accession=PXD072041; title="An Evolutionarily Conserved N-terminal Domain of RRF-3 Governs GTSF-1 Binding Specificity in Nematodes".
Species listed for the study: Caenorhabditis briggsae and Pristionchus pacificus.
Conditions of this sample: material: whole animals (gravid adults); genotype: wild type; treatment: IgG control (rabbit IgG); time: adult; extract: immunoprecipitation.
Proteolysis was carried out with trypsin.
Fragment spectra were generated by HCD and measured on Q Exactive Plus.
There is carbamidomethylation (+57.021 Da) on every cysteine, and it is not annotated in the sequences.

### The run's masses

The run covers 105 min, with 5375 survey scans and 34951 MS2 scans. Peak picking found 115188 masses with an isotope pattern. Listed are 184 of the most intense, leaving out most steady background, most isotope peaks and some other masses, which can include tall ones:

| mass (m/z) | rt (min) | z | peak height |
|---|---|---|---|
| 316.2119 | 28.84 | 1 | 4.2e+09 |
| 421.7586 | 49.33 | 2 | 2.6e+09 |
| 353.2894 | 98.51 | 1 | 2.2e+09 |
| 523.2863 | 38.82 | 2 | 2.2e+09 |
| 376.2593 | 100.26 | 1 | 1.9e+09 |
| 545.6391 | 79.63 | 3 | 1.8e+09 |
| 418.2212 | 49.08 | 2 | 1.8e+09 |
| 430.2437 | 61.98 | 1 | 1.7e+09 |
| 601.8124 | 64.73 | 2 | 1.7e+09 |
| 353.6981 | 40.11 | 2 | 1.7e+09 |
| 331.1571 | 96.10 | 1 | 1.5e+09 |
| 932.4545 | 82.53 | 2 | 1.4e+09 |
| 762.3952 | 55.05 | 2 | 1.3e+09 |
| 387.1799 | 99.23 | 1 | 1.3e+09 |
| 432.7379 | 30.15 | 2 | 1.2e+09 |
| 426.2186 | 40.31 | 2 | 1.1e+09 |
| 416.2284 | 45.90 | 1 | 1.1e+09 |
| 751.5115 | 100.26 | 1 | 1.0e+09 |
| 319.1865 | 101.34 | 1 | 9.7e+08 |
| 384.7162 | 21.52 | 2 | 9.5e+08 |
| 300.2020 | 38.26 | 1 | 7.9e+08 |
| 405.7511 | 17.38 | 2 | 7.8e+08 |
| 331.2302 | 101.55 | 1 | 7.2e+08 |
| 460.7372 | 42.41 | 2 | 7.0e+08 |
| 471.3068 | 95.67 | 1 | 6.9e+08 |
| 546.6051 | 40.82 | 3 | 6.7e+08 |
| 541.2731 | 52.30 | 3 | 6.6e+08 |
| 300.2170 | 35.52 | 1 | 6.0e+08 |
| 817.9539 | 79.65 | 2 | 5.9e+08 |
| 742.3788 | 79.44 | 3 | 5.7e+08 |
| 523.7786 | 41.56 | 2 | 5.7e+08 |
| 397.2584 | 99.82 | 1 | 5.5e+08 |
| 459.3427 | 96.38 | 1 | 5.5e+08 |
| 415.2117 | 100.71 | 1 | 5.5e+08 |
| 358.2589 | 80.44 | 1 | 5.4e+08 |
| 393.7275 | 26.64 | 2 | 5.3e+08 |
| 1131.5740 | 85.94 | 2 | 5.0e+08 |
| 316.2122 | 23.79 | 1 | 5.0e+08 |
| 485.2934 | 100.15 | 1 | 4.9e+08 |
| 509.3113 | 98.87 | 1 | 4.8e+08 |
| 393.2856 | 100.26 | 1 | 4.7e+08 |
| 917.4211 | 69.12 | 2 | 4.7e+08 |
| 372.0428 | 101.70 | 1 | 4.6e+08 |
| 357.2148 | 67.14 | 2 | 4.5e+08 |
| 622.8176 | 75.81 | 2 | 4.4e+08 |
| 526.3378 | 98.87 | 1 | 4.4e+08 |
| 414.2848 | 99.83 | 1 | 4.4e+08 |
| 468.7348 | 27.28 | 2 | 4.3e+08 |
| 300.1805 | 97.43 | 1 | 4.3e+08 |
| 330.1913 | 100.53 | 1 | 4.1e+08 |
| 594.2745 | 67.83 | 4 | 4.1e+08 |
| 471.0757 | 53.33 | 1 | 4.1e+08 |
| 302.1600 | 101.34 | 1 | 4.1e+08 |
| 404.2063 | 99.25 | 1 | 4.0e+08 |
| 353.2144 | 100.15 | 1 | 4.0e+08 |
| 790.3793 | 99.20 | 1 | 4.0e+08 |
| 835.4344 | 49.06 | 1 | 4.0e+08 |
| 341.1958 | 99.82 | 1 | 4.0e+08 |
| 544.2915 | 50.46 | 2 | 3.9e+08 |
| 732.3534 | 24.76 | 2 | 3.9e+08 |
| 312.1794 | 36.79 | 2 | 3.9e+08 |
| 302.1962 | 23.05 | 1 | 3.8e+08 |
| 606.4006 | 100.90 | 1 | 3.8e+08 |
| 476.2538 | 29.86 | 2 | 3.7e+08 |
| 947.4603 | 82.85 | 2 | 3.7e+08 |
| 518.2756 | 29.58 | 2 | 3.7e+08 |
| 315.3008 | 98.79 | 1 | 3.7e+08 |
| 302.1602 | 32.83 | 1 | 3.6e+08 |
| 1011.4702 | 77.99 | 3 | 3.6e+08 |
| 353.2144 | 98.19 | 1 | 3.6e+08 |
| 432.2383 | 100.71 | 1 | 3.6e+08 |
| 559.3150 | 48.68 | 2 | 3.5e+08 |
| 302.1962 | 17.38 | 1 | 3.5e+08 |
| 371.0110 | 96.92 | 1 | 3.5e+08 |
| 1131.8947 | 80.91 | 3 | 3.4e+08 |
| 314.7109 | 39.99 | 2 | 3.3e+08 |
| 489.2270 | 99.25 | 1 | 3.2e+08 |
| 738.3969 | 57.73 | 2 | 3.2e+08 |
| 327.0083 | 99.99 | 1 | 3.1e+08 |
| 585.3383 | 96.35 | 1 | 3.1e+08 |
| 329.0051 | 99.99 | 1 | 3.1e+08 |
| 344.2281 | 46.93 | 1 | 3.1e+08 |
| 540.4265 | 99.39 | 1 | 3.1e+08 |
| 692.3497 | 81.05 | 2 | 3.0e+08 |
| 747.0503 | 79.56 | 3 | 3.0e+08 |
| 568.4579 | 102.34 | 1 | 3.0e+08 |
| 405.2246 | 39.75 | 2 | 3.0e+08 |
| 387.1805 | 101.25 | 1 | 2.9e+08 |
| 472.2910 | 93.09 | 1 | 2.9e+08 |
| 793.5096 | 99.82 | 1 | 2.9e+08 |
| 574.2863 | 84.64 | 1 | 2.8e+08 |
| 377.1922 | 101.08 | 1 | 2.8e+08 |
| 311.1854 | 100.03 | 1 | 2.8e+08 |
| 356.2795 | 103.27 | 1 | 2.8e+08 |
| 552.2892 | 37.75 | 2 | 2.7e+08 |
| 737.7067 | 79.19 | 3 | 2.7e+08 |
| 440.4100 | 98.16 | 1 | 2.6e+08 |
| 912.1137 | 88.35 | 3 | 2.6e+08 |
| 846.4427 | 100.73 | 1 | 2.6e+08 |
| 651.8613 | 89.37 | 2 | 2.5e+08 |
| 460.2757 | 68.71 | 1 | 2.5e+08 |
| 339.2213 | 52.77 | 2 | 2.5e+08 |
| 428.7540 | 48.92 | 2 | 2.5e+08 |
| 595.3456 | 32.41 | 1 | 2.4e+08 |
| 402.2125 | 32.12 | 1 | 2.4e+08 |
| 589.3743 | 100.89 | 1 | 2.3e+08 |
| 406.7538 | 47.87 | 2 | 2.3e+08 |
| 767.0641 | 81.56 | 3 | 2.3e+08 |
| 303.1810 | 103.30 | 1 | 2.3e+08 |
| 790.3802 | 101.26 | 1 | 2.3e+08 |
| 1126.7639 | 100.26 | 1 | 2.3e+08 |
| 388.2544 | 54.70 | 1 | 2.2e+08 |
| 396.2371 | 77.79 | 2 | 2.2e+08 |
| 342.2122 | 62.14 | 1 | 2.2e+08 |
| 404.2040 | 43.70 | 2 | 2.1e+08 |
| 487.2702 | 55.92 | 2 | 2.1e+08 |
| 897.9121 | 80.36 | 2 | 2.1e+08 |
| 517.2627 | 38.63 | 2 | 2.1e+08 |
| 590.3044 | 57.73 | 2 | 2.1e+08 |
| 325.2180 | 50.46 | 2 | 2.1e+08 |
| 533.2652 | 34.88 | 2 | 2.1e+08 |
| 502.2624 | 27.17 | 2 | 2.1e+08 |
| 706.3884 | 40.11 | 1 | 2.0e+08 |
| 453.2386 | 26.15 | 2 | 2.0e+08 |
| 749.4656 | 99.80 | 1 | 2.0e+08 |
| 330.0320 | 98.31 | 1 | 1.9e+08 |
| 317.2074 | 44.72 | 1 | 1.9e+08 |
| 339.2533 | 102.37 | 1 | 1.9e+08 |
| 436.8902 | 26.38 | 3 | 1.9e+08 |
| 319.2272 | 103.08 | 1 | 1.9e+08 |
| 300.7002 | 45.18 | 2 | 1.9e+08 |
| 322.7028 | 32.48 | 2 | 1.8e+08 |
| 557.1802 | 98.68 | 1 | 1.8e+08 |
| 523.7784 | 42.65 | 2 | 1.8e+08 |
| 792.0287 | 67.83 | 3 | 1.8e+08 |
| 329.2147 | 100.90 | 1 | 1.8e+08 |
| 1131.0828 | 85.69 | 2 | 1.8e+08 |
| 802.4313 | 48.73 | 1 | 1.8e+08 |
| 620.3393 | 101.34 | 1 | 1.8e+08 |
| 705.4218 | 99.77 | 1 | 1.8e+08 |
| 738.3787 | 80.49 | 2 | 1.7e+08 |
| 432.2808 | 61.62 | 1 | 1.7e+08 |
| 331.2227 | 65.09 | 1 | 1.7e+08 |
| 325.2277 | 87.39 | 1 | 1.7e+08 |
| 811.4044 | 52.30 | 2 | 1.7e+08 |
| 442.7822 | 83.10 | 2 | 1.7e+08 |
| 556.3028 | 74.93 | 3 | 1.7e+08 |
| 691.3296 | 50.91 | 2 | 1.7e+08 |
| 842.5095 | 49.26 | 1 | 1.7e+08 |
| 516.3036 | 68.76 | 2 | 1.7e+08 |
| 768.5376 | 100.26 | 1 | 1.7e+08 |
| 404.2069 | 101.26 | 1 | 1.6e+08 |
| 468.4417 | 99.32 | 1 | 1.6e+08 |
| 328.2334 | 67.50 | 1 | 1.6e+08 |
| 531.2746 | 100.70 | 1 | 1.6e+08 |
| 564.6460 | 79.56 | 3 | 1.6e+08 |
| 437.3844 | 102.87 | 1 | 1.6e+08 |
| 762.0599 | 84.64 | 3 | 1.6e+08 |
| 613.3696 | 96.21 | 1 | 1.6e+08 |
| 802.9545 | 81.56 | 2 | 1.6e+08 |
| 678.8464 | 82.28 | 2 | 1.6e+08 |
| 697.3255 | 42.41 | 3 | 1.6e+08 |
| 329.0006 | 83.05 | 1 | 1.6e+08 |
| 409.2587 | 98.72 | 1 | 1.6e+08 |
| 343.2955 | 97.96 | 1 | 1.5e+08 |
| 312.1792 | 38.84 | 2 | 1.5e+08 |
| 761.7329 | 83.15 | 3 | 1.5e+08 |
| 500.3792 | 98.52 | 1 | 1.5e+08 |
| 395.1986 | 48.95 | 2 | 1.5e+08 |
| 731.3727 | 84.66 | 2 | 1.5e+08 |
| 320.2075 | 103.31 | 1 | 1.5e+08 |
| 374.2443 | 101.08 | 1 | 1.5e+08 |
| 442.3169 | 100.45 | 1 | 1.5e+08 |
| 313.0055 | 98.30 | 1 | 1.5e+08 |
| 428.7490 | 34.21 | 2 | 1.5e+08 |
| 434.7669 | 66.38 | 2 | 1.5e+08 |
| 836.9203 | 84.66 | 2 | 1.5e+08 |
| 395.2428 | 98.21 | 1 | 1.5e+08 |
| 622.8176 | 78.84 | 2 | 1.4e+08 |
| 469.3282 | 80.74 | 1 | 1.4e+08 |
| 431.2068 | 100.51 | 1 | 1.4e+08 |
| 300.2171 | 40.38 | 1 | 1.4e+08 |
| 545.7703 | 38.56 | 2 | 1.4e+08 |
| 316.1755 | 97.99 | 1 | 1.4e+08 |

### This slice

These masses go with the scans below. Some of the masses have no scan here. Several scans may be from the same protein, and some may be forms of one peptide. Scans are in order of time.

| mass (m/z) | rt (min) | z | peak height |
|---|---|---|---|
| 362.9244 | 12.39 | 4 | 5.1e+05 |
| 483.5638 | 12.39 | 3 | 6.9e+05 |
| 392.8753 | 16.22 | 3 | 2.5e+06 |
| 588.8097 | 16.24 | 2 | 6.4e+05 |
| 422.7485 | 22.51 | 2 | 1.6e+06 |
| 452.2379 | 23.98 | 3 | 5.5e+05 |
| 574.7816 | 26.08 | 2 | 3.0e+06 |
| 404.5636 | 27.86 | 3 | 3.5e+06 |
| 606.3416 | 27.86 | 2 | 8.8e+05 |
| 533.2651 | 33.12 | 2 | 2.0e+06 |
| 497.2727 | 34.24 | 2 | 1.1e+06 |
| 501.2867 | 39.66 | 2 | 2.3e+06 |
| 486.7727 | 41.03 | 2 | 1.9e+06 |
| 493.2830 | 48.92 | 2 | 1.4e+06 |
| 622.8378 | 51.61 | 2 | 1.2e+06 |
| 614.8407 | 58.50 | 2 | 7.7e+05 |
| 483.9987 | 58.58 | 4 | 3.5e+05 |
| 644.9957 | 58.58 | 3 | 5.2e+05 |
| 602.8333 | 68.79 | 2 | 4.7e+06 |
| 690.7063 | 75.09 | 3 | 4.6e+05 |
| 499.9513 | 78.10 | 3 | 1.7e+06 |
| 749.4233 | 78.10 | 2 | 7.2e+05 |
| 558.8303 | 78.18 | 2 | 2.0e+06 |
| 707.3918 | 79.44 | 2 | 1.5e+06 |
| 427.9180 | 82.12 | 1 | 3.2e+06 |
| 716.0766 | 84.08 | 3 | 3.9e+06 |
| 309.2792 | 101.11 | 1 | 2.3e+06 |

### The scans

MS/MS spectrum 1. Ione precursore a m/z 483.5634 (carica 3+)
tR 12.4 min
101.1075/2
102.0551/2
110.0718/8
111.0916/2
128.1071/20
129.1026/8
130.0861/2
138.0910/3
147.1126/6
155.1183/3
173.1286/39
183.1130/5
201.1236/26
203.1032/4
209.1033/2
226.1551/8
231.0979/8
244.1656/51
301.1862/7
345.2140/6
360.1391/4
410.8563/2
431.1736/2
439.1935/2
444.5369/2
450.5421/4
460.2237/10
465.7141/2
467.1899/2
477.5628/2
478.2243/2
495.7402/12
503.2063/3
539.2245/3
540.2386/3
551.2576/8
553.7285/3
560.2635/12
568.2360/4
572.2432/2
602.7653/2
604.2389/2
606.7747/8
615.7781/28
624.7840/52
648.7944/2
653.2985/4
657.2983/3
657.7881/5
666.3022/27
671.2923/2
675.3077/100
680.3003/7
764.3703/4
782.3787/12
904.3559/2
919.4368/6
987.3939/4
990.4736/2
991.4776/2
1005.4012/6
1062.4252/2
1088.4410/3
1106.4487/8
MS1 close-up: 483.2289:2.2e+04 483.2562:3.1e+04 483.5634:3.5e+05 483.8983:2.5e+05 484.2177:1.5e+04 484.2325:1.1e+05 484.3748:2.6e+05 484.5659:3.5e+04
Ranking:
#1 VTEEAHGENHTPK 0.99
Peak annotations: 101.1075 immonium K; 102.0551 immonium E; 110.0718 immonium H; 129.1026 y1-H2O; 130.0861 y1-NH3; 147.1126 y1; 173.1286 a2; 183.1130 b2-H2O; 201.1236 b2; 203.1032 int. TE-CO; 209.1033 int. AH; 226.1551 y2-H2O; 231.0979 int. TE; 244.1656 y2; 345.2140 y3; 360.1391 int. TEE; 450.5421 y12 3+; 460.2237 y8 2+; 467.1899 int. EEAH; 477.5628 precursor-H2O 3+; 495.7402 y9 2+; 551.2576 y10-H2O 2+; 560.2635 y10 2+; 615.7781 y11-H2O 2+; 624.7840 y11 2+; 666.3022 y12-H2O 2+; 675.3077 y12 2+; 764.3703 y7-H2O; 782.3787 y7; 919.4368 y8; 990.4736 y9; 991.4776 y9 isotope

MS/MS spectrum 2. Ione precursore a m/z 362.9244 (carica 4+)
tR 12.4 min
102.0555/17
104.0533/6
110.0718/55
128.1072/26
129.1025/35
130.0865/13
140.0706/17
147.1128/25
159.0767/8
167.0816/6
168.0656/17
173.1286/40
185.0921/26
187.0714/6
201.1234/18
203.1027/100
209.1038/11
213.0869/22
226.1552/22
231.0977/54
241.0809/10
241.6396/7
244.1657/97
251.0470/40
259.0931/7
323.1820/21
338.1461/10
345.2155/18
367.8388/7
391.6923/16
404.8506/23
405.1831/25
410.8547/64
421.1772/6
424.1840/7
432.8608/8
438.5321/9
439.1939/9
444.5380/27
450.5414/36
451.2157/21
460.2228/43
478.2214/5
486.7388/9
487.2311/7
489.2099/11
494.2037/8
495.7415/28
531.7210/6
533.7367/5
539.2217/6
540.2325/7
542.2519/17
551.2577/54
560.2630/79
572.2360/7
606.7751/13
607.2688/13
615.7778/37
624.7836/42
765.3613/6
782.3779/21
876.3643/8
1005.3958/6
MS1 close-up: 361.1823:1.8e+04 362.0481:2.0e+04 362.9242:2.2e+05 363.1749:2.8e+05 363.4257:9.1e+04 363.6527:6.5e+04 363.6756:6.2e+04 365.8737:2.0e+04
Same neutral mass as scan 1, in a different charge state and at about the same time. Recurring here: scan 1's y2, y3, y7, y8 2+, y9 2+, y10 2+, y11 2+ and y12 3+.
Ranking:
#1 VTEEAHGENHTPK 0.99
Peak annotations: 102.0555 immonium E; 110.0718 immonium H; 129.1025 y1-H2O; 130.0865 y1-NH3; 147.1128 y1; 159.0767 int. GE-CO; 173.1286 a2; 187.0714 int. GE; 201.1234 b2; 203.1027 int. TE-CO; 209.1038 int. AH; 213.0869 int. TE-H2O; 226.1552 y2-H2O; 231.0977 int. TE; 241.0809 int. EE-H2O; 241.6396 y4 2+; 244.1657 y2; 259.0931 int. EE; 338.1461 int. EAH; 345.2155 y3; 391.6923 y7 2+; 450.5414 y12 3+; 451.2157 y8-H2O 2+; 460.2228 y8 2+; 486.7388 y9-H2O 2+; 487.2311 y9-NH3 2+; 495.7415 y9 2+; 551.2577 y10-H2O 2+; 560.2630 y10 2+; 615.7778 y11-H2O 2+; 624.7836 y11 2+; 782.3779 y7

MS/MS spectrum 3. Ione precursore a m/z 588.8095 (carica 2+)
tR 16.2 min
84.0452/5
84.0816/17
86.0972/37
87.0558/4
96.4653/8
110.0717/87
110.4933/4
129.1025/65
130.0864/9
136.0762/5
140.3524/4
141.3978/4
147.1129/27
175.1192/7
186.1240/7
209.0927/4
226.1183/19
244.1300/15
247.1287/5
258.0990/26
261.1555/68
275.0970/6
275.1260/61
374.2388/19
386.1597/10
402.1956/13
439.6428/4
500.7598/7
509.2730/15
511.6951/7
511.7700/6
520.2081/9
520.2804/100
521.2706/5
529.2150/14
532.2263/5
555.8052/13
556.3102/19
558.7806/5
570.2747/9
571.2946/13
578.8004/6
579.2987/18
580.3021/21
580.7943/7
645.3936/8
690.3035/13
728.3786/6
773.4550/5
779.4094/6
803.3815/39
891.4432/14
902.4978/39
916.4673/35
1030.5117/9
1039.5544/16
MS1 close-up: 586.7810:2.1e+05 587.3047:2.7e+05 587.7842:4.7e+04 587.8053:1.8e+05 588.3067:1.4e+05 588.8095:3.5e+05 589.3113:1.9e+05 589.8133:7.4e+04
Ranking:
#1 HHEQTGLINK 0.99
Peak annotations: 84.0452 immonium E-H2O; 84.0816 immonium K-NH3; 86.0972 immonium L/I; 87.0558 immonium N; 110.0717 immonium H; 129.1025 y1-H2O; 130.0864 y1-NH3; 147.1129 y1; 244.1300 y2-NH3; 247.1287 a2; 261.1555 y2; 275.1260 b2; 374.2388 y3; 386.1597 b3-H2O; 402.1956 b7 2+; 511.7700 y9-NH3 2+; 520.2804 y9 2+; 532.2263 b4; 580.3021 precursor-NH3 2+; 645.3936 y6; 690.3035 b6; 773.4550 y7; 803.3815 b7; 902.4978 y8; 916.4673 b8; 1030.5117 b9; 1039.5544 y9

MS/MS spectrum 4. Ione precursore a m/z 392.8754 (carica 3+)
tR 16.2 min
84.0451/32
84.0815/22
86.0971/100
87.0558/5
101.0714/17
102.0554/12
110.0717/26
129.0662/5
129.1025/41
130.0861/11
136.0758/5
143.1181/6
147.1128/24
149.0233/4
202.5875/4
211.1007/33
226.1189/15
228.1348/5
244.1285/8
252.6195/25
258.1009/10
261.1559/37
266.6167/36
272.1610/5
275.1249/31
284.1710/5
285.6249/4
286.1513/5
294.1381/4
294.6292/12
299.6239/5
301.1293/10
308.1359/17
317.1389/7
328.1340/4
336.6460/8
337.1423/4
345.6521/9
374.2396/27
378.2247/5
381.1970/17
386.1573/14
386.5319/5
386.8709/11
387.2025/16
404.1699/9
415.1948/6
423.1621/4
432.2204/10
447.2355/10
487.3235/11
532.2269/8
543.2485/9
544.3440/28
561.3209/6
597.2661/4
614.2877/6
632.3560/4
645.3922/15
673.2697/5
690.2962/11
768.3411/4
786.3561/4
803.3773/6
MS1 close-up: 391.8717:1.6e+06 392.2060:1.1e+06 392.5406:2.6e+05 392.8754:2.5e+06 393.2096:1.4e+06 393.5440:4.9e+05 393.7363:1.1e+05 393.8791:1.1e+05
Same neutral mass as scan 3, in a different charge state and at about the same time. Shared peaks include that scan's b2, b4, b6, b7, y1, y2, y3 and y6.
Ranking:
#1 HHEQTGLINK 0.99
Peak annotations: 84.0451 immonium E-H2O; 84.0815 immonium K-NH3; 86.0971 immonium L/I; 87.0558 immonium N; 101.0714 immonium Q; 102.0554 immonium E; 110.0717 immonium H; 129.1025 y1-H2O; 130.0861 y1-NH3; 147.1128 y1; 202.5875 b3 2+; 228.1348 int. IN; 244.1285 y2-NH3; 258.1009 b4-NH3 2+; 261.1559 y2; 266.6167 b4 2+; 272.1610 int. TGL; 275.1249 b2; 308.1359 b5-H2O 2+; 317.1389 b5 2+; 336.6460 b6-H2O 2+; 345.6521 b6 2+; 374.2396 y3; 378.2247 y7-H2O 2+; 386.1573 b3-H2O; 386.8709 precursor-H2O 3+; 387.2025 precursor-NH3 3+; 404.1699 b3; 487.3235 y4; 532.2269 b4; 544.3440 y5; 645.3922 y6; 673.2697 b6-NH3; 690.2962 b6; 786.3561 b7-NH3; 803.3773 b7

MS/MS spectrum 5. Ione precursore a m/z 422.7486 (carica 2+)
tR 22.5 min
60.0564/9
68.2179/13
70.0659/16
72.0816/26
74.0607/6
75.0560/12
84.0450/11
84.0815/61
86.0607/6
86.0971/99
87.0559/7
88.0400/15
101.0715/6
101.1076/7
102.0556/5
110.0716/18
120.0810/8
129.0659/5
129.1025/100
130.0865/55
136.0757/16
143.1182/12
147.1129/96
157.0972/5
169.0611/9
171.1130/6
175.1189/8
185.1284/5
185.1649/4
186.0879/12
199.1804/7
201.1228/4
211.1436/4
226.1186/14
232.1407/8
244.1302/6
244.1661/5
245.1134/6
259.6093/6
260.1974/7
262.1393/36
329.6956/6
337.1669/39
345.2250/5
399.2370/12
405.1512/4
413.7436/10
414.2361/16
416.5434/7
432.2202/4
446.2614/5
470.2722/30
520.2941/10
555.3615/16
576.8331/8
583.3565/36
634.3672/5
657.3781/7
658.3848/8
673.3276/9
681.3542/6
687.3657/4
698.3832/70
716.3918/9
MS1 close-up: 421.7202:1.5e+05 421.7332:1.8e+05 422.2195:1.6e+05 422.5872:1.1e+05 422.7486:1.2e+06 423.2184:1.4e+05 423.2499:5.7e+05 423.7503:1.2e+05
Ranking:
#1 RIEALDK 0.35
Peak annotations: 84.0450 immonium E-H2O; 84.0815 immonium K-NH3; 86.0971 immonium L/I; 88.0400 immonium D; 101.1076 immonium K; 102.0556 immonium E; 129.1025 y1-H2O; 130.0865 y1-NH3; 147.1129 y1; 185.1284 int. AL; 244.1302 y2-H2O; 245.1134 y2-NH3; 262.1393 y2; 399.2370 b3; 413.7436 precursor-H2O 2+; 414.2361 precursor-NH3 2+; 446.2614 y4; 470.2722 b4; 555.3615 a5; 583.3565 b5; 681.3542 b6-NH3; 698.3832 b6

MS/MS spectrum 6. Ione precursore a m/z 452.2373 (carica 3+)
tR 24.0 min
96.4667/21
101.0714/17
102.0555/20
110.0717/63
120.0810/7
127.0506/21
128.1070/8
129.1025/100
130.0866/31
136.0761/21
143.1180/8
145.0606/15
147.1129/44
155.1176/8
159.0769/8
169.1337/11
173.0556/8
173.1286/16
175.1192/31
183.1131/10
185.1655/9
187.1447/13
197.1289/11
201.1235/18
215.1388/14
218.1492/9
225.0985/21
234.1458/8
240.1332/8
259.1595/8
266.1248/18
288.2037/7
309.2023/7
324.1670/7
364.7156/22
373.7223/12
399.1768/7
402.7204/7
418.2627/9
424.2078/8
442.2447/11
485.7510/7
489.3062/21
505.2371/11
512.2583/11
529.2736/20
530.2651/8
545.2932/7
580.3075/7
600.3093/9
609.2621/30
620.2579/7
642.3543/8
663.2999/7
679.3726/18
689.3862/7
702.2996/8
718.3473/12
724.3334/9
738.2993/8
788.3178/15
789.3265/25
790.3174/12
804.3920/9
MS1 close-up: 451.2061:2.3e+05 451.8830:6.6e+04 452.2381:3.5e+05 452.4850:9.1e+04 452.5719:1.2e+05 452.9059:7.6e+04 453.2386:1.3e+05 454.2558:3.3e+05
Ranking:
#1 HQIDDEKASLAK 0.99
Peak annotations: 101.0714 immonium Q; 102.0555 immonium E; 110.0717 immonium H; 129.1025 y1-H2O; 130.0866 y1-NH3; 147.1129 y1; 201.1235 y2-NH3; 218.1492 y2; 266.1248 b2; 309.2023 y6 2+; 364.7156 y7-H2O 2+; 373.7223 y7 2+; 418.2627 y4; 489.3062 y5; 545.2932 y10 2+; 600.3093 y11-H2O 2+; 609.2621 b5; 738.2993 b6

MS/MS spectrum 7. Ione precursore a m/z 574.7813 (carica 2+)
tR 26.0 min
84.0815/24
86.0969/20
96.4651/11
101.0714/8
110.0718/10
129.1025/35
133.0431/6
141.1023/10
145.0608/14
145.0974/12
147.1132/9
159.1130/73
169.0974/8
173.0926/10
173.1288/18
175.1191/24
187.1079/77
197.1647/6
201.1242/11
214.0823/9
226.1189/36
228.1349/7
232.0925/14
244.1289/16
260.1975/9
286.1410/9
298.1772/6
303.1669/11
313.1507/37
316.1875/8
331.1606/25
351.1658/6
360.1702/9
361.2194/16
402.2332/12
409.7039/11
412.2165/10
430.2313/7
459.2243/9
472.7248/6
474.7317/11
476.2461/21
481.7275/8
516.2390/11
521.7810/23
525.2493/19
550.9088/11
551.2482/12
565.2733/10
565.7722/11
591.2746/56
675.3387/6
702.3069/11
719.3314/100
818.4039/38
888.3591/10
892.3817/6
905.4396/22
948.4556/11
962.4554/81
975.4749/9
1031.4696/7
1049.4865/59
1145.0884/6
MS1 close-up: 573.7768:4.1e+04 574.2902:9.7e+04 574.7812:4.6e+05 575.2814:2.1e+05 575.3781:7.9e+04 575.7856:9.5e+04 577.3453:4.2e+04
Ranking:
#1 VSGSVQDDSVR 0.99
Peak annotations: 101.0714 immonium Q; 145.0608 int. SG; 159.1130 a2; 169.0974 b2-H2O; 175.1191 y1; 187.1079 b2; 214.0823 int. SGS-H2O; 226.1189 b3-H2O; 228.1349 int. VQ; 232.0925 int. SGS; 244.1289 b3; 303.1669 a4; 313.1507 b4-H2O; 331.1606 b4; 351.1658 y6-H2O 2+; 360.1702 y6 2+; 361.2194 y3; 402.2332 a5; 409.7039 y7 2+; 412.2165 b5-H2O; 430.2313 b5; 459.2243 y4-NH3; 472.7248 y9-H2O 2+; 476.2461 y4; 481.7275 y9 2+; 516.2390 y10-H2O 2+; 525.2493 y10 2+; 565.7722 precursor-H2O 2+; 591.2746 y5; 702.3069 y6-NH3; 719.3314 y6; 818.4039 y7; 905.4396 y8; 962.4554 y9; 1031.4696 y10-H2O; 1049.4865 y10

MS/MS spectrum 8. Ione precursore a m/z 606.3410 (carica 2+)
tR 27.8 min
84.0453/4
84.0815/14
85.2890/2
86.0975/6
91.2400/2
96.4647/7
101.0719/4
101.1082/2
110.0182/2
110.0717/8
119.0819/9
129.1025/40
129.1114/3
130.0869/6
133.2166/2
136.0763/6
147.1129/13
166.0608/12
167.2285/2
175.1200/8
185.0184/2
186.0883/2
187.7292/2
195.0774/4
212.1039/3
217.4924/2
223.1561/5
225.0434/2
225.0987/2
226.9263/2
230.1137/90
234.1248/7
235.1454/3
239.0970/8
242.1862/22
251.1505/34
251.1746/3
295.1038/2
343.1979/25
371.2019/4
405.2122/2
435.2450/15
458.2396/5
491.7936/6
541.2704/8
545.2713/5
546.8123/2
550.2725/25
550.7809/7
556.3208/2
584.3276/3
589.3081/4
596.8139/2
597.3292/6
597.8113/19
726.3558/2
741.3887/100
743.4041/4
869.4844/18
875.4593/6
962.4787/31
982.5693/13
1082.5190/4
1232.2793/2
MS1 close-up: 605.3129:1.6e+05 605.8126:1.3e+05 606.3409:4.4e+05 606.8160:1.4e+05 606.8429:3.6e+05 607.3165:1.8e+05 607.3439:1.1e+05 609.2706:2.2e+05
Ranking:
#1 TQIKPVSPGER 0.99
Peak annotations: 84.0453 immonium E-H2O; 84.0815 immonium K-NH3; 86.0975 immonium L/I; 101.0719 immonium Q; 101.1082 immonium K; 175.1200 y1; 212.1039 b2-H2O; 230.1137 b2; 242.1862 int. IK; 343.1979 b3; 371.2019 y7 2+; 435.2450 y8 2+; 458.2396 y4; 491.7936 y9 2+; 545.2713 y5; 546.8123 y10-H2O 2+; 597.3292 precursor-H2O 2+; 741.3887 y7; 869.4844 y8; 982.5693 y9

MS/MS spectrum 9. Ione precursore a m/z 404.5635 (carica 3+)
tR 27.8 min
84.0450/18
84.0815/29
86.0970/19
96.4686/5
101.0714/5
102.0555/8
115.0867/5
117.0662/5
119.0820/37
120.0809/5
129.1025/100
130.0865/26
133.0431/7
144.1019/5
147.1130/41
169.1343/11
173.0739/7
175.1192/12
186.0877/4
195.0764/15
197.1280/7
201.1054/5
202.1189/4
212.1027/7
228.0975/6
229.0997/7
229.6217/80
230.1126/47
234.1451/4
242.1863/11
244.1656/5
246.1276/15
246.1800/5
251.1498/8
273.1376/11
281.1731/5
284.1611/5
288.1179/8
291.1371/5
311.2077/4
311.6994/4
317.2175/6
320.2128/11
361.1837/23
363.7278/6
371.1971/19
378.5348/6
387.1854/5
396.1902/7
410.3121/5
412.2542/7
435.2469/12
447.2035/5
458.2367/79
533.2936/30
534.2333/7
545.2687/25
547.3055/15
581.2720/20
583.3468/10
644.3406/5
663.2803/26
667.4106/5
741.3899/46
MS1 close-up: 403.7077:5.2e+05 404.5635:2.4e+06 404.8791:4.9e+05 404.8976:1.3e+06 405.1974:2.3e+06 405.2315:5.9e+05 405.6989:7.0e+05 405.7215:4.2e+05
Same neutral mass as scan 8, at another charge and at about the same time. Recurring here: scan 8's b2, y1, y4, y5, y7, y7 2+ and y8 2+.
Ranking:
#1 TQIKPVSPGER 0.99
Peak annotations: 84.0450 immonium E-H2O; 84.0815 immonium K-NH3; 86.0970 immonium L/I; 101.0714 immonium Q; 102.0555 immonium E; 169.1343 int. PV-CO; 175.1192 y1; 197.1280 int. PV; 202.1189 a2; 212.1027 b2-H2O; 229.6217 y4 2+; 230.1126 b2; 242.1863 int. IK; 273.1376 y5 2+; 284.1611 int. PVS; 361.1837 y3; 371.1971 y7 2+; 412.2542 int. KPVS; 435.2469 y8 2+; 458.2367 y4; 545.2687 y5; 547.3055 y10-NH3 2+; 644.3406 y6; 667.4106 b6; 741.3899 y7

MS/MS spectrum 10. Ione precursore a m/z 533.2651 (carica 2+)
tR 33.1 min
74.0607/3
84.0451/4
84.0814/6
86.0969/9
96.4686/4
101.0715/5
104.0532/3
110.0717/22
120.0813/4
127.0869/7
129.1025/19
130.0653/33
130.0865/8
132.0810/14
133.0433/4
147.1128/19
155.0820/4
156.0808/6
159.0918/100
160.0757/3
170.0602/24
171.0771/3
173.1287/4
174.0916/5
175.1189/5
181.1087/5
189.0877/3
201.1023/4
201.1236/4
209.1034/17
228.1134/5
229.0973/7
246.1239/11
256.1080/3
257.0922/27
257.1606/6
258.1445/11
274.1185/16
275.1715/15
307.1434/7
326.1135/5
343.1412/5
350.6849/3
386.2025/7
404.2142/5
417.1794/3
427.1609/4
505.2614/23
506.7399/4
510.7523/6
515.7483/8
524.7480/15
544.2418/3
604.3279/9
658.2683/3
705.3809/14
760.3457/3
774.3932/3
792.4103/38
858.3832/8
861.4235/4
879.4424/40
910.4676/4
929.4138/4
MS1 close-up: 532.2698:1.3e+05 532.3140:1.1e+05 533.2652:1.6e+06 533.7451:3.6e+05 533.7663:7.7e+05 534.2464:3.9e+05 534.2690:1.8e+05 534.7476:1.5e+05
Ranking:
#1 WSSTVTEQK 0.99
Peak annotations: 74.0607 immonium T; 84.0451 immonium E-H2O; 84.0814 immonium K-NH3; 101.0715 immonium Q; 129.1025 y1-H2O; 130.0865 y1-NH3; 147.1128 y1; 159.0918 immonium W; 171.0771 int. ST-H2O; 173.1287 int. TV-CO; 189.0877 int. ST; 201.1236 int. TV; 246.1239 a2; 256.1080 b2-H2O; 257.1606 y2-H2O; 258.1445 y2-NH3; 274.1185 b2; 275.1715 y2; 343.1412 b3-H2O; 386.2025 y3-H2O; 404.2142 y3; 505.2614 y4; 524.7480 precursor-NH3 2+; 604.3279 y5; 705.3809 y6; 774.3932 y7-H2O; 792.4103 y7; 861.4235 y8-H2O; 879.4424 y8

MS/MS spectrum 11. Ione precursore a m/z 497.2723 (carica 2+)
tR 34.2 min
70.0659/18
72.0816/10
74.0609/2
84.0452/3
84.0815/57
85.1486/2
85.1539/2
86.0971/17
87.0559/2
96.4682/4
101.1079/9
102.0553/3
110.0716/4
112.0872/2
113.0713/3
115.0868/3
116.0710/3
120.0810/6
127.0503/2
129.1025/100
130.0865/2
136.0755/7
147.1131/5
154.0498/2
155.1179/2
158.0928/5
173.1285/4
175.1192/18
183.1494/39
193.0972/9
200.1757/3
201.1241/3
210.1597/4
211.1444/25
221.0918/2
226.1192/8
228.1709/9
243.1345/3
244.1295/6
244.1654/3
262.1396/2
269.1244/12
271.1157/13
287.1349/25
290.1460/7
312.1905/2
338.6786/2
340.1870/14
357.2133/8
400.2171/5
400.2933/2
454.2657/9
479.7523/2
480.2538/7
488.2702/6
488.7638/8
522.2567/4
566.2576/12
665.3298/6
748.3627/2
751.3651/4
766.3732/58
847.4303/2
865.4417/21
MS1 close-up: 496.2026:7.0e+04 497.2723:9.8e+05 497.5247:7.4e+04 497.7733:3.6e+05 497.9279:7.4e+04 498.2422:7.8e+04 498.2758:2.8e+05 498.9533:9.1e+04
Ranking:
#1 KVTVFEDR 0.99
Peak annotations: 72.0816 immonium V; 74.0609 immonium T; 84.0452 immonium E-H2O; 84.0815 immonium K-NH3; 101.1079 a1; 102.0553 immonium E; 112.0872 immonium R-NH3; 120.0810 immonium F; 158.0928 y1-NH3; 175.1192 y1; 200.1757 a2; 210.1597 b2-H2O; 211.1444 b2-NH3; 228.1709 b2; 290.1460 y2; 312.1905 b3-NH3; 488.2702 precursor-H2O 2+; 488.7638 precursor-NH3 2+; 566.2576 y4; 665.3298 y5; 748.3627 y6-H2O; 766.3732 y6; 847.4303 y7-H2O; 865.4417 y7

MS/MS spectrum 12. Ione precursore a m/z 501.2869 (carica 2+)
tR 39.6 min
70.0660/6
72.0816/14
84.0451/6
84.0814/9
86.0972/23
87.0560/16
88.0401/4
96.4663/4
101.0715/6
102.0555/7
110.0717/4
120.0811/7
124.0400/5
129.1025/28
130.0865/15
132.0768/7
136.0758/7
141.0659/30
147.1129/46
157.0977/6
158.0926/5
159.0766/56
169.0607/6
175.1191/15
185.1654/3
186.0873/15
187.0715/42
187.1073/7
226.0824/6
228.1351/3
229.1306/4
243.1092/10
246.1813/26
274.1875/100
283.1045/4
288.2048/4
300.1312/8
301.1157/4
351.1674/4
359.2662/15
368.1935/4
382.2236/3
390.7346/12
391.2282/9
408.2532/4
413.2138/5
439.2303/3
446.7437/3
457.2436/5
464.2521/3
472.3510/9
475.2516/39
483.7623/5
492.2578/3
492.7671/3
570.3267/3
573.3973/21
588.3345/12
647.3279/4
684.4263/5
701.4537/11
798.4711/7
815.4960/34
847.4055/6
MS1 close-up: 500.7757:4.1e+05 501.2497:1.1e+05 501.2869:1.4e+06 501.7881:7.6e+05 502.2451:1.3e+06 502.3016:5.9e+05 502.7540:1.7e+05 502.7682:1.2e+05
Ranking:
#1 GENQTLIVK 0.99
Peak annotations: 72.0816 immonium V; 84.0451 immonium E-H2O; 84.0814 immonium K-NH3; 86.0972 immonium L/I; 87.0560 immonium N; 101.0715 immonium Q; 102.0555 immonium E; 129.1025 y1-H2O; 130.0865 y1-NH3; 147.1129 y1; 159.0766 a2; 169.0607 b2-H2O; 187.0715 b2; 243.1092 int. NQ; 246.1813 y2; 283.1045 b3-H2O; 301.1157 b3; 359.2662 y3; 408.2532 y7 2+; 457.2436 int. NQTL; 472.3510 y4; 492.7671 precursor-NH3 2+; 573.3973 y5; 684.4263 y6-NH3; 701.4537 y6; 798.4711 y7-NH3; 815.4960 y7

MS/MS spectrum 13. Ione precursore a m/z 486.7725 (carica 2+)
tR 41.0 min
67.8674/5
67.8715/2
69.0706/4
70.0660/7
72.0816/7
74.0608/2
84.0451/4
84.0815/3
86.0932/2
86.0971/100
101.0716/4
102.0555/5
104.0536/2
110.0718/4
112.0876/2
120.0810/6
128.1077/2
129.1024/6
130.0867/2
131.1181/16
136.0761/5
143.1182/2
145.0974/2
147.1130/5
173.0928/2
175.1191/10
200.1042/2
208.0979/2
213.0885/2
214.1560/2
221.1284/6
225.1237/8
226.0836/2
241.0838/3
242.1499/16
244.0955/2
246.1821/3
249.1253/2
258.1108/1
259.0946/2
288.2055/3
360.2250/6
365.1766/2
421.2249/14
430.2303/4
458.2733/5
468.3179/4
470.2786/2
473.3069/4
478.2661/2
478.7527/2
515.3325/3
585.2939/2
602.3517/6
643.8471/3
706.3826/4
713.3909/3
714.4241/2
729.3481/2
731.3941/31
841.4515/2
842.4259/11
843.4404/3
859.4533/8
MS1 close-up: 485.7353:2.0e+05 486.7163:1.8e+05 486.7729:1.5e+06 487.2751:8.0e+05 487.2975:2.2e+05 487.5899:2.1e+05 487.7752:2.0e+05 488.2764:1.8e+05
Ranking:
#1 IQEEINVK 0.99
Peak annotations: 72.0816 immonium V; 84.0451 immonium E-H2O; 84.0815 immonium K-NH3; 86.0971 immonium L/I; 101.0716 immonium Q; 102.0555 immonium E; 129.1024 y1-H2O; 130.0867 y1-NH3; 147.1130 y1; 214.1560 a2; 225.1237 b2-NH3; 241.0838 int. EE-H2O; 242.1499 b2; 246.1821 y2; 258.1108 int. QE; 259.0946 int. EE; 360.2250 y3; 421.2249 y7-H2O 2+; 430.2303 y7 2+; 473.3069 y4; 602.3517 y5; 713.3909 y6-H2O; 731.3941 y6; 842.4259 y7-NH3; 859.4533 y7

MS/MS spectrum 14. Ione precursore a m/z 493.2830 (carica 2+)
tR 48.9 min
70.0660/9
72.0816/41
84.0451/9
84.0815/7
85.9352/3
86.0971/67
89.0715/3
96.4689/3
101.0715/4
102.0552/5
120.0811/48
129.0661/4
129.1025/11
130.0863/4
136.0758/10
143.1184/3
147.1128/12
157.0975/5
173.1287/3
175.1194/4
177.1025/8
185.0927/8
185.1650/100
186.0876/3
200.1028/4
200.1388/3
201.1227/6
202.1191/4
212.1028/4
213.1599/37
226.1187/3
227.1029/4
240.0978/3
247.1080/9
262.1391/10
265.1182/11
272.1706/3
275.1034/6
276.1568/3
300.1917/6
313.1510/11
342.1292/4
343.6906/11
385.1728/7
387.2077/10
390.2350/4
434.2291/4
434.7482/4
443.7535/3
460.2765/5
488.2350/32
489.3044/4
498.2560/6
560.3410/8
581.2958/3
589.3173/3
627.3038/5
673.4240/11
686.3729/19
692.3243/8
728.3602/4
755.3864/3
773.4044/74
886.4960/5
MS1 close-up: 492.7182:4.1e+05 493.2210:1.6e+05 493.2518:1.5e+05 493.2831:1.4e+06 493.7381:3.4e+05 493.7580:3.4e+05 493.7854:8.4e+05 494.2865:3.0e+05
Ranking:
#1 VISPEAIEK 0.99
Peak annotations: 70.0660 immonium P; 72.0816 immonium V; 84.0451 immonium E-H2O; 84.0815 immonium K-NH3; 86.0971 immonium L/I; 102.0552 immonium E; 129.1025 y1-H2O; 130.0863 y1-NH3; 147.1128 y1; 157.0975 int. SP-CO; 173.1287 int. IS-CO; 185.0927 int. SP; 185.1650 a2; 201.1227 int. IS; 213.1599 b2; 227.1029 int. PE; 276.1568 y2; 300.1917 b3; 343.6906 y6 2+; 385.1728 int. SPEA; 387.2077 y7 2+; 434.7482 y8-H2O 2+; 443.7535 y8 2+; 460.2765 y4; 589.3173 y5; 686.3729 y6; 755.3864 y7-H2O; 773.4044 y7; 886.4960 y8

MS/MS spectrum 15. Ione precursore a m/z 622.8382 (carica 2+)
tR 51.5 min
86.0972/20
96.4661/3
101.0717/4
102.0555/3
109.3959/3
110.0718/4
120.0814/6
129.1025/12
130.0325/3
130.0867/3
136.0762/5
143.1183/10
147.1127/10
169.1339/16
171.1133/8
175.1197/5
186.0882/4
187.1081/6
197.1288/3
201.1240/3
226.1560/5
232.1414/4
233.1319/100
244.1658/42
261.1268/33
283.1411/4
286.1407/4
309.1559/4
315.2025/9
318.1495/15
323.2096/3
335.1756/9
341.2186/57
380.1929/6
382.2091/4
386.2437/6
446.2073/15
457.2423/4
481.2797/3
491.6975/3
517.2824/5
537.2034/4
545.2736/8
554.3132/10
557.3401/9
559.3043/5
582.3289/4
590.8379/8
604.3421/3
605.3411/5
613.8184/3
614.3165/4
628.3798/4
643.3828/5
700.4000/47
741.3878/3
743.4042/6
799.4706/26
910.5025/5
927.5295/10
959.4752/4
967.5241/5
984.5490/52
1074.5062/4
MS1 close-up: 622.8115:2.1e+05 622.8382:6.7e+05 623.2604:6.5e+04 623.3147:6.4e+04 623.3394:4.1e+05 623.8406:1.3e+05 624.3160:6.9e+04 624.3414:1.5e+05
Ranking:
#1 M(+15.99)IGQVGSGIAAPK 0.99
Peak annotations: 86.0972 immonium L/I; 101.0717 immonium Q; 129.1025 y1-H2O; 130.0867 y1-NH3; 143.1183 int. IG-CO; 147.1127 y1; 171.1133 int. IG; 186.0882 int. GQ; 197.1288 b2-CH4SO; 226.1560 y2-H2O; 233.1319 a2; 244.1658 y2; 261.1268 b2; 315.2025 y3; 318.1495 b3; 382.2091 b4-CH4SO; 386.2437 y4; 446.2073 b4; 481.2797 b5-CH4SO; 517.2824 a5; 545.2736 b5; 590.8379 precursor-CH4SO 2+; 614.3165 precursor-NH3 2+; 643.3828 y7; 700.4000 y8; 799.4706 y9; 910.5025 y10-NH3; 927.5295 y10; 967.5241 y11-NH3; 984.5490 y11

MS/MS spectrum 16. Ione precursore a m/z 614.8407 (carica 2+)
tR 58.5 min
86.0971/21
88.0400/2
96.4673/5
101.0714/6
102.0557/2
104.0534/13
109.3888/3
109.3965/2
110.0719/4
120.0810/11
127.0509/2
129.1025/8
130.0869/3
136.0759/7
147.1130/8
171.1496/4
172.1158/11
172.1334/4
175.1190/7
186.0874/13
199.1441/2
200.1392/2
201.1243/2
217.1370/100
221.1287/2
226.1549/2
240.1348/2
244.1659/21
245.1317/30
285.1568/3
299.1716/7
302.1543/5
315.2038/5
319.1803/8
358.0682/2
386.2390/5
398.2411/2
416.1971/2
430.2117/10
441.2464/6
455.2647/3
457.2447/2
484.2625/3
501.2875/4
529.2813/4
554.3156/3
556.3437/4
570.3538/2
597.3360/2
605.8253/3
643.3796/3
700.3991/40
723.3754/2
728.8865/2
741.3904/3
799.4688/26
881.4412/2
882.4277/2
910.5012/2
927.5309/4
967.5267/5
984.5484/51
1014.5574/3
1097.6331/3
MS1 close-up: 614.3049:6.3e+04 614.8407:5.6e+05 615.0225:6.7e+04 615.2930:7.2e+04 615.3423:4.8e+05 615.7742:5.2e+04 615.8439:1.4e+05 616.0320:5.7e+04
Against scan 15, the neutral mass is about 16.00 Da lighter. Recurring here: that scan's y2, y3, y4, y7, y8, y9, y10 and y11. Moved by the same mass: that scan's b2 to 245.1317, b3 to 302.1543, b4 to 430.2117, b5 to 529.2813.
Ranking:
#1 MIGQVGSGIAAPK 0.99
Peak annotations: 86.0971 immonium L/I; 101.0714 immonium Q; 104.0534 immonium M; 129.1025 y1-H2O; 130.0869 y1-NH3; 147.1130 y1; 186.0874 int. GQ; 217.1370 a2; 226.1549 y2-H2O; 240.1348 int. AAP; 244.1659 y2; 245.1317 b2; 285.1568 int. GQV; 299.1716 int. IGQ; 302.1543 b3; 315.2038 y3; 386.2390 y4; 398.2411 int. IGQV; 430.2117 b4; 455.2647 y10-H2O 2+; 484.2625 y11-NH3 2+; 501.2875 a5; 529.2813 b5; 556.3437 y6; 643.3796 y7; 700.3991 y8; 799.4688 y9; 910.5012 y10-NH3; 927.5309 y10; 967.5267 y11-NH3; 984.5484 y11; 1097.6331 y12

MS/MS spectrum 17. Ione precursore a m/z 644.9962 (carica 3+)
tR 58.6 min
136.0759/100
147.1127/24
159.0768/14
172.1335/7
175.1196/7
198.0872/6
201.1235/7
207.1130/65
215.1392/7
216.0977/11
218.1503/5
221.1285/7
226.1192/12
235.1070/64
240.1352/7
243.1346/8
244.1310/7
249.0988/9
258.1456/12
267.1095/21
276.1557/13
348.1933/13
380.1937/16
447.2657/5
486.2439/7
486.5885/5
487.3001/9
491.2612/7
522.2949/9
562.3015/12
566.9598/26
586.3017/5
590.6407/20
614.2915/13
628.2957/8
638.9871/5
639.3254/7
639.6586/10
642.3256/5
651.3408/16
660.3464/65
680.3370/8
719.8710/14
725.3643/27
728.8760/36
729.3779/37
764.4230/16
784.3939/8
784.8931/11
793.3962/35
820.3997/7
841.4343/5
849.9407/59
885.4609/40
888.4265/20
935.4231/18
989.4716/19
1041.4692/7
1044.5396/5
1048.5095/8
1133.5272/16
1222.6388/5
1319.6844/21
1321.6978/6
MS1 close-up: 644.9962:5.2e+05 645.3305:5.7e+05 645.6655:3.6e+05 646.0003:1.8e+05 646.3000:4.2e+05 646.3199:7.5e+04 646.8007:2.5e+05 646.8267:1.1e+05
Ranking:
#1 YAIEHPSNEKLEFVEK 0.99
Peak annotations: 136.0759 immonium Y; 147.1127 y1; 207.1130 a2; 215.1392 int. IE-CO; 235.1070 b2; 243.1346 int. IE; 249.0988 int. EH-H2O; 258.1456 y2-H2O; 267.1095 int. EH; 276.1557 y2; 348.1933 b3; 380.1937 int. IEH; 522.2949 y4; 566.9598 y14 3+; 586.3017 a5; 590.6407 y15 3+; 614.2915 b5; 638.9871 precursor-H2O 3+; 639.3254 precursor-NH3 3+; 639.6586 precursor-NH3 3+ isotope; 651.3408 y5; 660.3464 y11 2+; 719.8710 y12-H2O 2+; 728.8760 y12 2+; 729.3779 y12 2+ isotope; 764.4230 y6; 784.3939 y13-H2O 2+; 784.8931 y13-NH3 2+; 793.3962 y13 2+; 820.3997 b14-H2O 2+; 841.4343 y14-NH3 2+; 849.9407 y14 2+; 885.4609 y15 2+; 1041.4692 b9; 1222.6388 y10; 1319.6844 y11

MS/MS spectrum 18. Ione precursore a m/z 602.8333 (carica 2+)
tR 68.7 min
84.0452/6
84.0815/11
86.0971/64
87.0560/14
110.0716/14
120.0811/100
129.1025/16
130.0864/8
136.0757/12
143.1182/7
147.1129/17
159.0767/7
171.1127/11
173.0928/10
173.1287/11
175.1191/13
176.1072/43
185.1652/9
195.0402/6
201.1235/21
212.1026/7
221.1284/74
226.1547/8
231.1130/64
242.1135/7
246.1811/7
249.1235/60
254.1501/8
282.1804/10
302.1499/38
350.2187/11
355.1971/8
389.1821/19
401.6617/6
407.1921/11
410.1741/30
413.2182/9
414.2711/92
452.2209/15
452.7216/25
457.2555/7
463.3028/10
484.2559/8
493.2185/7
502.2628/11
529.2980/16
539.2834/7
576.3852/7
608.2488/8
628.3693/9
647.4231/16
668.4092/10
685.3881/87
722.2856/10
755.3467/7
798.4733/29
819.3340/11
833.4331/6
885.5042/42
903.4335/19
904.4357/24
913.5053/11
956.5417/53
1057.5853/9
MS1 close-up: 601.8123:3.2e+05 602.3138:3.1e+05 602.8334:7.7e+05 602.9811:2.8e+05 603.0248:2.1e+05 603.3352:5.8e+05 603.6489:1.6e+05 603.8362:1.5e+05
Ranking:
#1 FTASLGVDPAVK 0.99
Peak annotations: 84.0815 immonium K-NH3; 86.0971 immonium L/I; 120.0811 immonium F; 129.1025 y1-H2O; 130.0864 y1-NH3; 143.1182 int. LG-CO; 147.1129 y1; 159.0767 int. AS; 171.1127 int. LG; 173.0928 int. TA; 173.1287 int. SL-CO; 201.1235 int. SL; 221.1284 a2; 231.1130 b2-H2O; 246.1811 y2; 249.1235 b2; 302.1499 b3-H2O; 389.1821 b4-H2O; 407.1921 b4; 414.2711 y4; 502.2628 b5-H2O; 529.2980 y5; 628.3693 y6; 685.3881 y7; 798.4733 y8; 885.5042 y9; 956.5417 y10; 1057.5853 y11

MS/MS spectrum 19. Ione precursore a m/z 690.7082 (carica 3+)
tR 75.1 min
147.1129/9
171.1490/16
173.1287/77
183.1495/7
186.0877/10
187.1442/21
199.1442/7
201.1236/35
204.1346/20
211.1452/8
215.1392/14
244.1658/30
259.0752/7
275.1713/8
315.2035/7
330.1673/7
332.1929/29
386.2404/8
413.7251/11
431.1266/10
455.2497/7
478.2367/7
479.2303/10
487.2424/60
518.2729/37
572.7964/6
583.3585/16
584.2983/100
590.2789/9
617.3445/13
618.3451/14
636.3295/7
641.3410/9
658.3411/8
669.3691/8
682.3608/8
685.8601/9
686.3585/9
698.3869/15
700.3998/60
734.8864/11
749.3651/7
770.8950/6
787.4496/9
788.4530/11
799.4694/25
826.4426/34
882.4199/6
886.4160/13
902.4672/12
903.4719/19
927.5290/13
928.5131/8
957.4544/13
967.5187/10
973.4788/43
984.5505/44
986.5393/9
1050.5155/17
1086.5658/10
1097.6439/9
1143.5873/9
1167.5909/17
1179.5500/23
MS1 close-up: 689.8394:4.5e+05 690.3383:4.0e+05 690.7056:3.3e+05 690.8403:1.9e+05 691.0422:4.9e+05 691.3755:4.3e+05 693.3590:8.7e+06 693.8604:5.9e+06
Relative to scan 15, this peptide measures about 825.44 Da heavier. Shared peaks include scan 15's y1, y2, y3, y4, y8, y9, y10 and y11. Moved by the same mass: scan 15's b2 to 1086.5658 (b9 here), b3 to 1143.5873 (b10 here).
Ranking:
#1 RIEALDQM(+15.99)IGQVGSGIAAPK 0.99
Peak annotations: 147.1129 y1; 244.1658 y2; 315.2035 y3; 386.2404 y4; 413.7251 b7 2+; 478.2367 b8-H2O 2+; 487.2424 b8 2+; 583.3585 b5; 636.3295 b11 2+; 685.8601 b12 2+; 686.3585 b12 2+ isotope; 698.3869 b6; 700.3998 y8; 799.4694 y9; 826.4426 b7; 927.5290 y10; 967.5187 y11-NH3; 973.4788 b8; 984.5505 y11; 1086.5658 b9; 1097.6439 y12; 1143.5873 b10

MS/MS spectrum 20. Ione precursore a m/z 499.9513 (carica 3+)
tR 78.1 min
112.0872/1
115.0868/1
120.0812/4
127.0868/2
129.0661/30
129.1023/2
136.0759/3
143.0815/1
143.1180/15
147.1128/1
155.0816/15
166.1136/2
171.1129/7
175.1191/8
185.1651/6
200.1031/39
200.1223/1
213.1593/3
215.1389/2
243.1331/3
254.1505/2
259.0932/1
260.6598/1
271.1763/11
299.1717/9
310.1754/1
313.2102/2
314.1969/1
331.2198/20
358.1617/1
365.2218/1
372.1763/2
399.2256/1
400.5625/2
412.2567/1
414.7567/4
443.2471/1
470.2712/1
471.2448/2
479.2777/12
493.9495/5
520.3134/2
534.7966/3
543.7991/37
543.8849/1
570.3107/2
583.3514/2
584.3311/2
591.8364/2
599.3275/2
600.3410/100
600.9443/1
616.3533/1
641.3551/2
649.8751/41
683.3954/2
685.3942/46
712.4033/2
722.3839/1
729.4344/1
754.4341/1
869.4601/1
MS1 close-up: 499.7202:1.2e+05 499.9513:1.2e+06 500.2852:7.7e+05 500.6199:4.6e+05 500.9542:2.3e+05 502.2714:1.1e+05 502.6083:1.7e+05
Ranking:
#1 GAAVIEEVLVADRR 0.99
Peak annotations: 112.0872 immonium R-NH3; 115.0868 int. AA-CO; 129.0661 b2; 143.0815 int. AA; 143.1180 int. AV-CO; 166.1136 y2 2+; 171.1129 int. AV; 175.1191 y1; 185.1651 int. VI-CO; 200.1031 b3; 213.1593 int. VI; 215.1389 int. IE-CO; 243.1331 int. IE; 259.0932 int. EE; 271.1763 a4; 299.1717 b4; 313.2102 y2-H2O; 314.1969 y2-NH3; 331.2198 y2; 358.1617 int. EEV; 365.2218 y6 2+; 372.1763 int. IEE; 399.2256 int. LVAD; 412.2567 b5; 414.7567 y7 2+; 470.2712 y8-H2O 2+; 471.2448 int. VIEE; 479.2777 y8 2+; 493.9495 precursor-H2O 3+; 534.7966 y9-H2O 2+; 543.7991 y9 2+; 599.3275 y5-NH3; 600.3410 y10 2+; 616.3533 y5; 649.8751 y11 2+; 685.3942 y12 2+; 729.4344 y6

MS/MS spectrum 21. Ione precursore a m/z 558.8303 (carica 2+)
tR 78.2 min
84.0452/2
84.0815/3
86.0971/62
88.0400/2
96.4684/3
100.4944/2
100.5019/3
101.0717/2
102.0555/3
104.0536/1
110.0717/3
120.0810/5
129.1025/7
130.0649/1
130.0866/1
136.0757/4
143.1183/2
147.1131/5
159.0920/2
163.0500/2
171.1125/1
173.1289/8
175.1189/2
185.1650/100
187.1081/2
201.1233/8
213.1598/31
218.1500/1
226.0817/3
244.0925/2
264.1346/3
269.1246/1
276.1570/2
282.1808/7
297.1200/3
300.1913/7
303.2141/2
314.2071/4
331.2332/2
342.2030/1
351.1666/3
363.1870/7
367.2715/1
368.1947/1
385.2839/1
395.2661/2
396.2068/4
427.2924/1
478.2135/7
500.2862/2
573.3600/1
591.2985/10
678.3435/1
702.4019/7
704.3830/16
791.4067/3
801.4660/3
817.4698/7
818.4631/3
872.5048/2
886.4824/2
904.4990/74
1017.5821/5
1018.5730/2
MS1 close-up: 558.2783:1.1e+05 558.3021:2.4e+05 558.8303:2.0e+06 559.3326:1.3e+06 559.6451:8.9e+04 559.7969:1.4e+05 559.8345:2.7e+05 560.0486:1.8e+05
Ranking:
#1 VISILLDSEK 0.99
Peak annotations: 84.0452 immonium E-H2O; 84.0815 immonium K-NH3; 86.0971 immonium L/I; 88.0400 immonium D; 102.0555 immonium E; 129.1025 y1-H2O; 130.0866 y1-NH3; 147.1131 y1; 173.1289 int. IS-CO; 185.1650 a2; 201.1233 int. IS; 213.1598 b2; 276.1570 y2; 282.1808 b3-H2O; 300.1913 b3; 314.2071 int. ISI; 342.2030 int. LLD; 363.1870 y3; 395.2661 b4-H2O; 427.2924 int. ISIL; 478.2135 y4; 500.2862 y9-H2O 2+; 591.2985 y5; 704.3830 y6; 817.4698 y7; 886.4824 y8-H2O; 904.4990 y8; 1017.5821 y9
Looks chimeric with: ENAVEEILAK [z=2] - 218.1500 y2; 244.0925 b2; 331.2332 y3; 573.3600 y5; 702.4019 y6; 872.5048 y8

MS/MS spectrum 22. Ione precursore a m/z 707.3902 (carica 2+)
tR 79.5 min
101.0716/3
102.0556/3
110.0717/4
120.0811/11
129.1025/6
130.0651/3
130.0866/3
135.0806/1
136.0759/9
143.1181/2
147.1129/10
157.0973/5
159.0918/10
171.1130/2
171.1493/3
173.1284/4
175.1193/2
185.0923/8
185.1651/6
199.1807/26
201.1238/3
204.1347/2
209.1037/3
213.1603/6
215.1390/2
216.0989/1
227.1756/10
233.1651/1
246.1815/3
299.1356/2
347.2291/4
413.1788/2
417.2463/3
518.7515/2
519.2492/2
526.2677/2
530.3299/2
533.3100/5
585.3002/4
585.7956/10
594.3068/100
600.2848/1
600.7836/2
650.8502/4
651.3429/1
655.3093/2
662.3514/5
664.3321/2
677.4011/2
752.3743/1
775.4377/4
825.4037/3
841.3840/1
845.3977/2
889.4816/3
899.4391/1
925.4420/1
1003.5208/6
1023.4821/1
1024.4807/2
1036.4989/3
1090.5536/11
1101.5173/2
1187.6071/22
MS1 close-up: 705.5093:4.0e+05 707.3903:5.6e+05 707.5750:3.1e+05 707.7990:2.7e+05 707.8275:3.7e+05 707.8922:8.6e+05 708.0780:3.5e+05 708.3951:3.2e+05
Ranking:
#1 LLPSNNLEWTVK 0.99
Peak annotations: 102.0556 immonium E; 129.1025 y1-H2O; 130.0866 y1-NH3; 147.1129 y1; 157.0973 int. PS-CO; 159.0918 immonium W; 173.1284 int. TV-CO; 185.0923 int. PS; 199.1807 a2; 201.1238 int. TV; 227.1756 b2; 246.1815 y2; 299.1356 int. PSN; 347.2291 y3; 413.1788 int. PSNN; 533.3100 y4; 585.3002 y10-H2O 2+; 585.7956 y10-NH3 2+; 594.3068 y10 2+; 650.8502 y11 2+; 655.3093 int. PSNNLE; 662.3514 y5; 775.4377 y6; 889.4816 y7; 1003.5208 y8; 1090.5536 y9; 1187.6071 y10

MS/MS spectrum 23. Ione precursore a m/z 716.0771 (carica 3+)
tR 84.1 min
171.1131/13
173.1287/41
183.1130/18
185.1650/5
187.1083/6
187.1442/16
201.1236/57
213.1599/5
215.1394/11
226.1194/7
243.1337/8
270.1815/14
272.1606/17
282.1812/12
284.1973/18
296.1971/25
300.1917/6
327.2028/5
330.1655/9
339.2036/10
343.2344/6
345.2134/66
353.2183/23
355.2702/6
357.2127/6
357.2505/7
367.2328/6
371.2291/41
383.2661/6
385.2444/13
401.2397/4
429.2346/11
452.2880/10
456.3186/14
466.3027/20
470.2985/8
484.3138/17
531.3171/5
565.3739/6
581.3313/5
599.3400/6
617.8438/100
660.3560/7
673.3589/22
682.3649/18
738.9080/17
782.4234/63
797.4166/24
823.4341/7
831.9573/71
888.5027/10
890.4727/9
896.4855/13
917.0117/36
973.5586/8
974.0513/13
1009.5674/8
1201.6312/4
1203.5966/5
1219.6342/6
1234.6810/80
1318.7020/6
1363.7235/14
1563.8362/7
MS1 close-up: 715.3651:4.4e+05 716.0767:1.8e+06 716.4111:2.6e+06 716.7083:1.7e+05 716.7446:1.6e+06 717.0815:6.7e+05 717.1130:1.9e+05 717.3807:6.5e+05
Ranking:
#1 VTIGIVSLEPQLVHESVPTK 0.99
Peak annotations: 171.1131 int. IG; 173.1287 a2; 183.1130 b2-H2O; 185.1650 int. IV-CO; 187.1083 int. VS; 187.1442 int. TI-CO; 201.1236 b2; 213.1599 int. IV; 215.1394 int. TI; 226.1194 int. PQ; 243.1337 int. LE; 270.1815 int. GIV; 272.1606 int. TIG; 282.1812 int. IVS-H2O; 284.1973 int. IGI; 296.1971 b3-H2O; 300.1917 int. IVS; 327.2028 y3-H2O; 330.1655 int. SLE; 339.2036 int. PQL; 343.2344 a4; 345.2134 y3; 353.2183 b4-H2O; 357.2127 int. GIVS; 371.2291 b4; 383.2661 int. IGIV; 385.2444 int. TIGI; 429.2346 int. VSLE; 456.3186 a5; 466.3027 b5-H2O; 484.3138 b5; 531.3171 y5; 565.3739 b6-H2O; 617.8438 y11 2+; 660.3560 y6; 673.3589 y12-H2O 2+; 682.3649 y12 2+; 738.9080 y13 2+; 782.4234 y14 2+; 797.4166 y7; 831.9573 y15 2+; 888.5027 y16 2+; 896.4855 y8; 917.0117 y17 2+; 973.5586 y18 2+; 1009.5674 y9; 1234.6810 y11; 1363.7235 y12; 1563.8362 y14

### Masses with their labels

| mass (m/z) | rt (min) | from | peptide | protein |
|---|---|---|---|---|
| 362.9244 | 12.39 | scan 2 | VTEEAHGENHTPK | Uncharacterized protein (A0A2A6BHI7) |
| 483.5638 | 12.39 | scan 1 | VTEEAHGENHTPK | Uncharacterized protein (A0A2A6BHI7) |
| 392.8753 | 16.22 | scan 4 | HHEQTGLINK | Uncharacterized protein (A0A2A6BHI7) |
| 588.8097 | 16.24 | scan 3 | HHEQTGLINK | Uncharacterized protein (A0A2A6BHI7) |
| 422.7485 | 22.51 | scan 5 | RIEALDK (only a guess) | Uncharacterized protein (A0A2A6BHI7), if the peptide is right |
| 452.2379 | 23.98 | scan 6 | HQIDDEKASLAK | Uncharacterized protein (A0A2A6BHI7) |
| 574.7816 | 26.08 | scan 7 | VSGSVQDDSVR | Uncharacterized protein (A0A2A6BHI7) |
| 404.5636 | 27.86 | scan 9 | TQIKPVSPGER | Uncharacterized protein (A0A2A6BHI7) |
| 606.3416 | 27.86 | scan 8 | TQIKPVSPGER | Uncharacterized protein (A0A2A6BHI7) |
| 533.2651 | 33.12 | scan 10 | WSSTVTEQK | Uncharacterized protein (A0A2A6BHI7) |
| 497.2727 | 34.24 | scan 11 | KVTVFEDR | Uncharacterized protein (A0A2A6BHI7) |
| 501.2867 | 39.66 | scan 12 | GENQTLIVK | Uncharacterized protein (A0A2A6BHI7) |
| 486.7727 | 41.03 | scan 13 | IQEEINVK | Uncharacterized protein (A0A2A6BHI7) |
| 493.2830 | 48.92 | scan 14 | VISPEAIEK | Uncharacterized protein (A0A2A6BHI7) |
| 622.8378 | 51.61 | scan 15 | M(+15.99)IGQVGSGIAAPK | Uncharacterized protein (A0A2A6BHI7) |
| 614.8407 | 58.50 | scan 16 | MIGQVGSGIAAPK | Uncharacterized protein (A0A2A6BHI7) |
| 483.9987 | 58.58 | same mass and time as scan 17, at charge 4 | YAIEHPSNEKLEFVEK | Uncharacterized protein (A0A2A6BHI7) |
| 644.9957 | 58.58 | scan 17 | YAIEHPSNEKLEFVEK | Uncharacterized protein (A0A2A6BHI7) |
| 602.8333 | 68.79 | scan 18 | FTASLGVDPAVK | Uncharacterized protein (A0A2A6BHI7) |
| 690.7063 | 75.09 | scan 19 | RIEALDQM(+15.99)IGQVGSGIAAPK | Uncharacterized protein (A0A2A6BHI7) |
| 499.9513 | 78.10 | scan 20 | GAAVIEEVLVADRR | Uncharacterized protein (A0A2A6BHI7) |
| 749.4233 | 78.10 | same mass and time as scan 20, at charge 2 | GAAVIEEVLVADRR | Uncharacterized protein (A0A2A6BHI7) |
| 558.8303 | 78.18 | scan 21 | VISILLDSEK | Uncharacterized protein (A0A2A6BHI7) |
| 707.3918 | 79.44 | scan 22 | LLPSNNLEWTVK | Uncharacterized protein (A0A2A6BHI7) |
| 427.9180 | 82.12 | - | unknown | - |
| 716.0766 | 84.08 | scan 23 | VTIGIVSLEPQLVHESVPTK | Uncharacterized protein (A0A2A6BHI7) |
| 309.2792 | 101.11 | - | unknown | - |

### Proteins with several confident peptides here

- Scans 1, 2, 3, 4, 6, 7, 8, 9, 10, 11, 12, 13, 14, 15, 16, 17, 18, 19, 20, 21, 22 and 23: 18 peptides of Uncharacterized protein (WBGene00281265, A0A2A6BHI7, Pristionchus pacificus). These scans cover residues 34-41, 79-92, 130-149, 191-198, 441-463, 472-490, 602-612, 656-667, 751-760, 905-924, 1039-1060, 1065-1076 and 1080-1104 of its 1107 residues. Scan 5 may belong here too.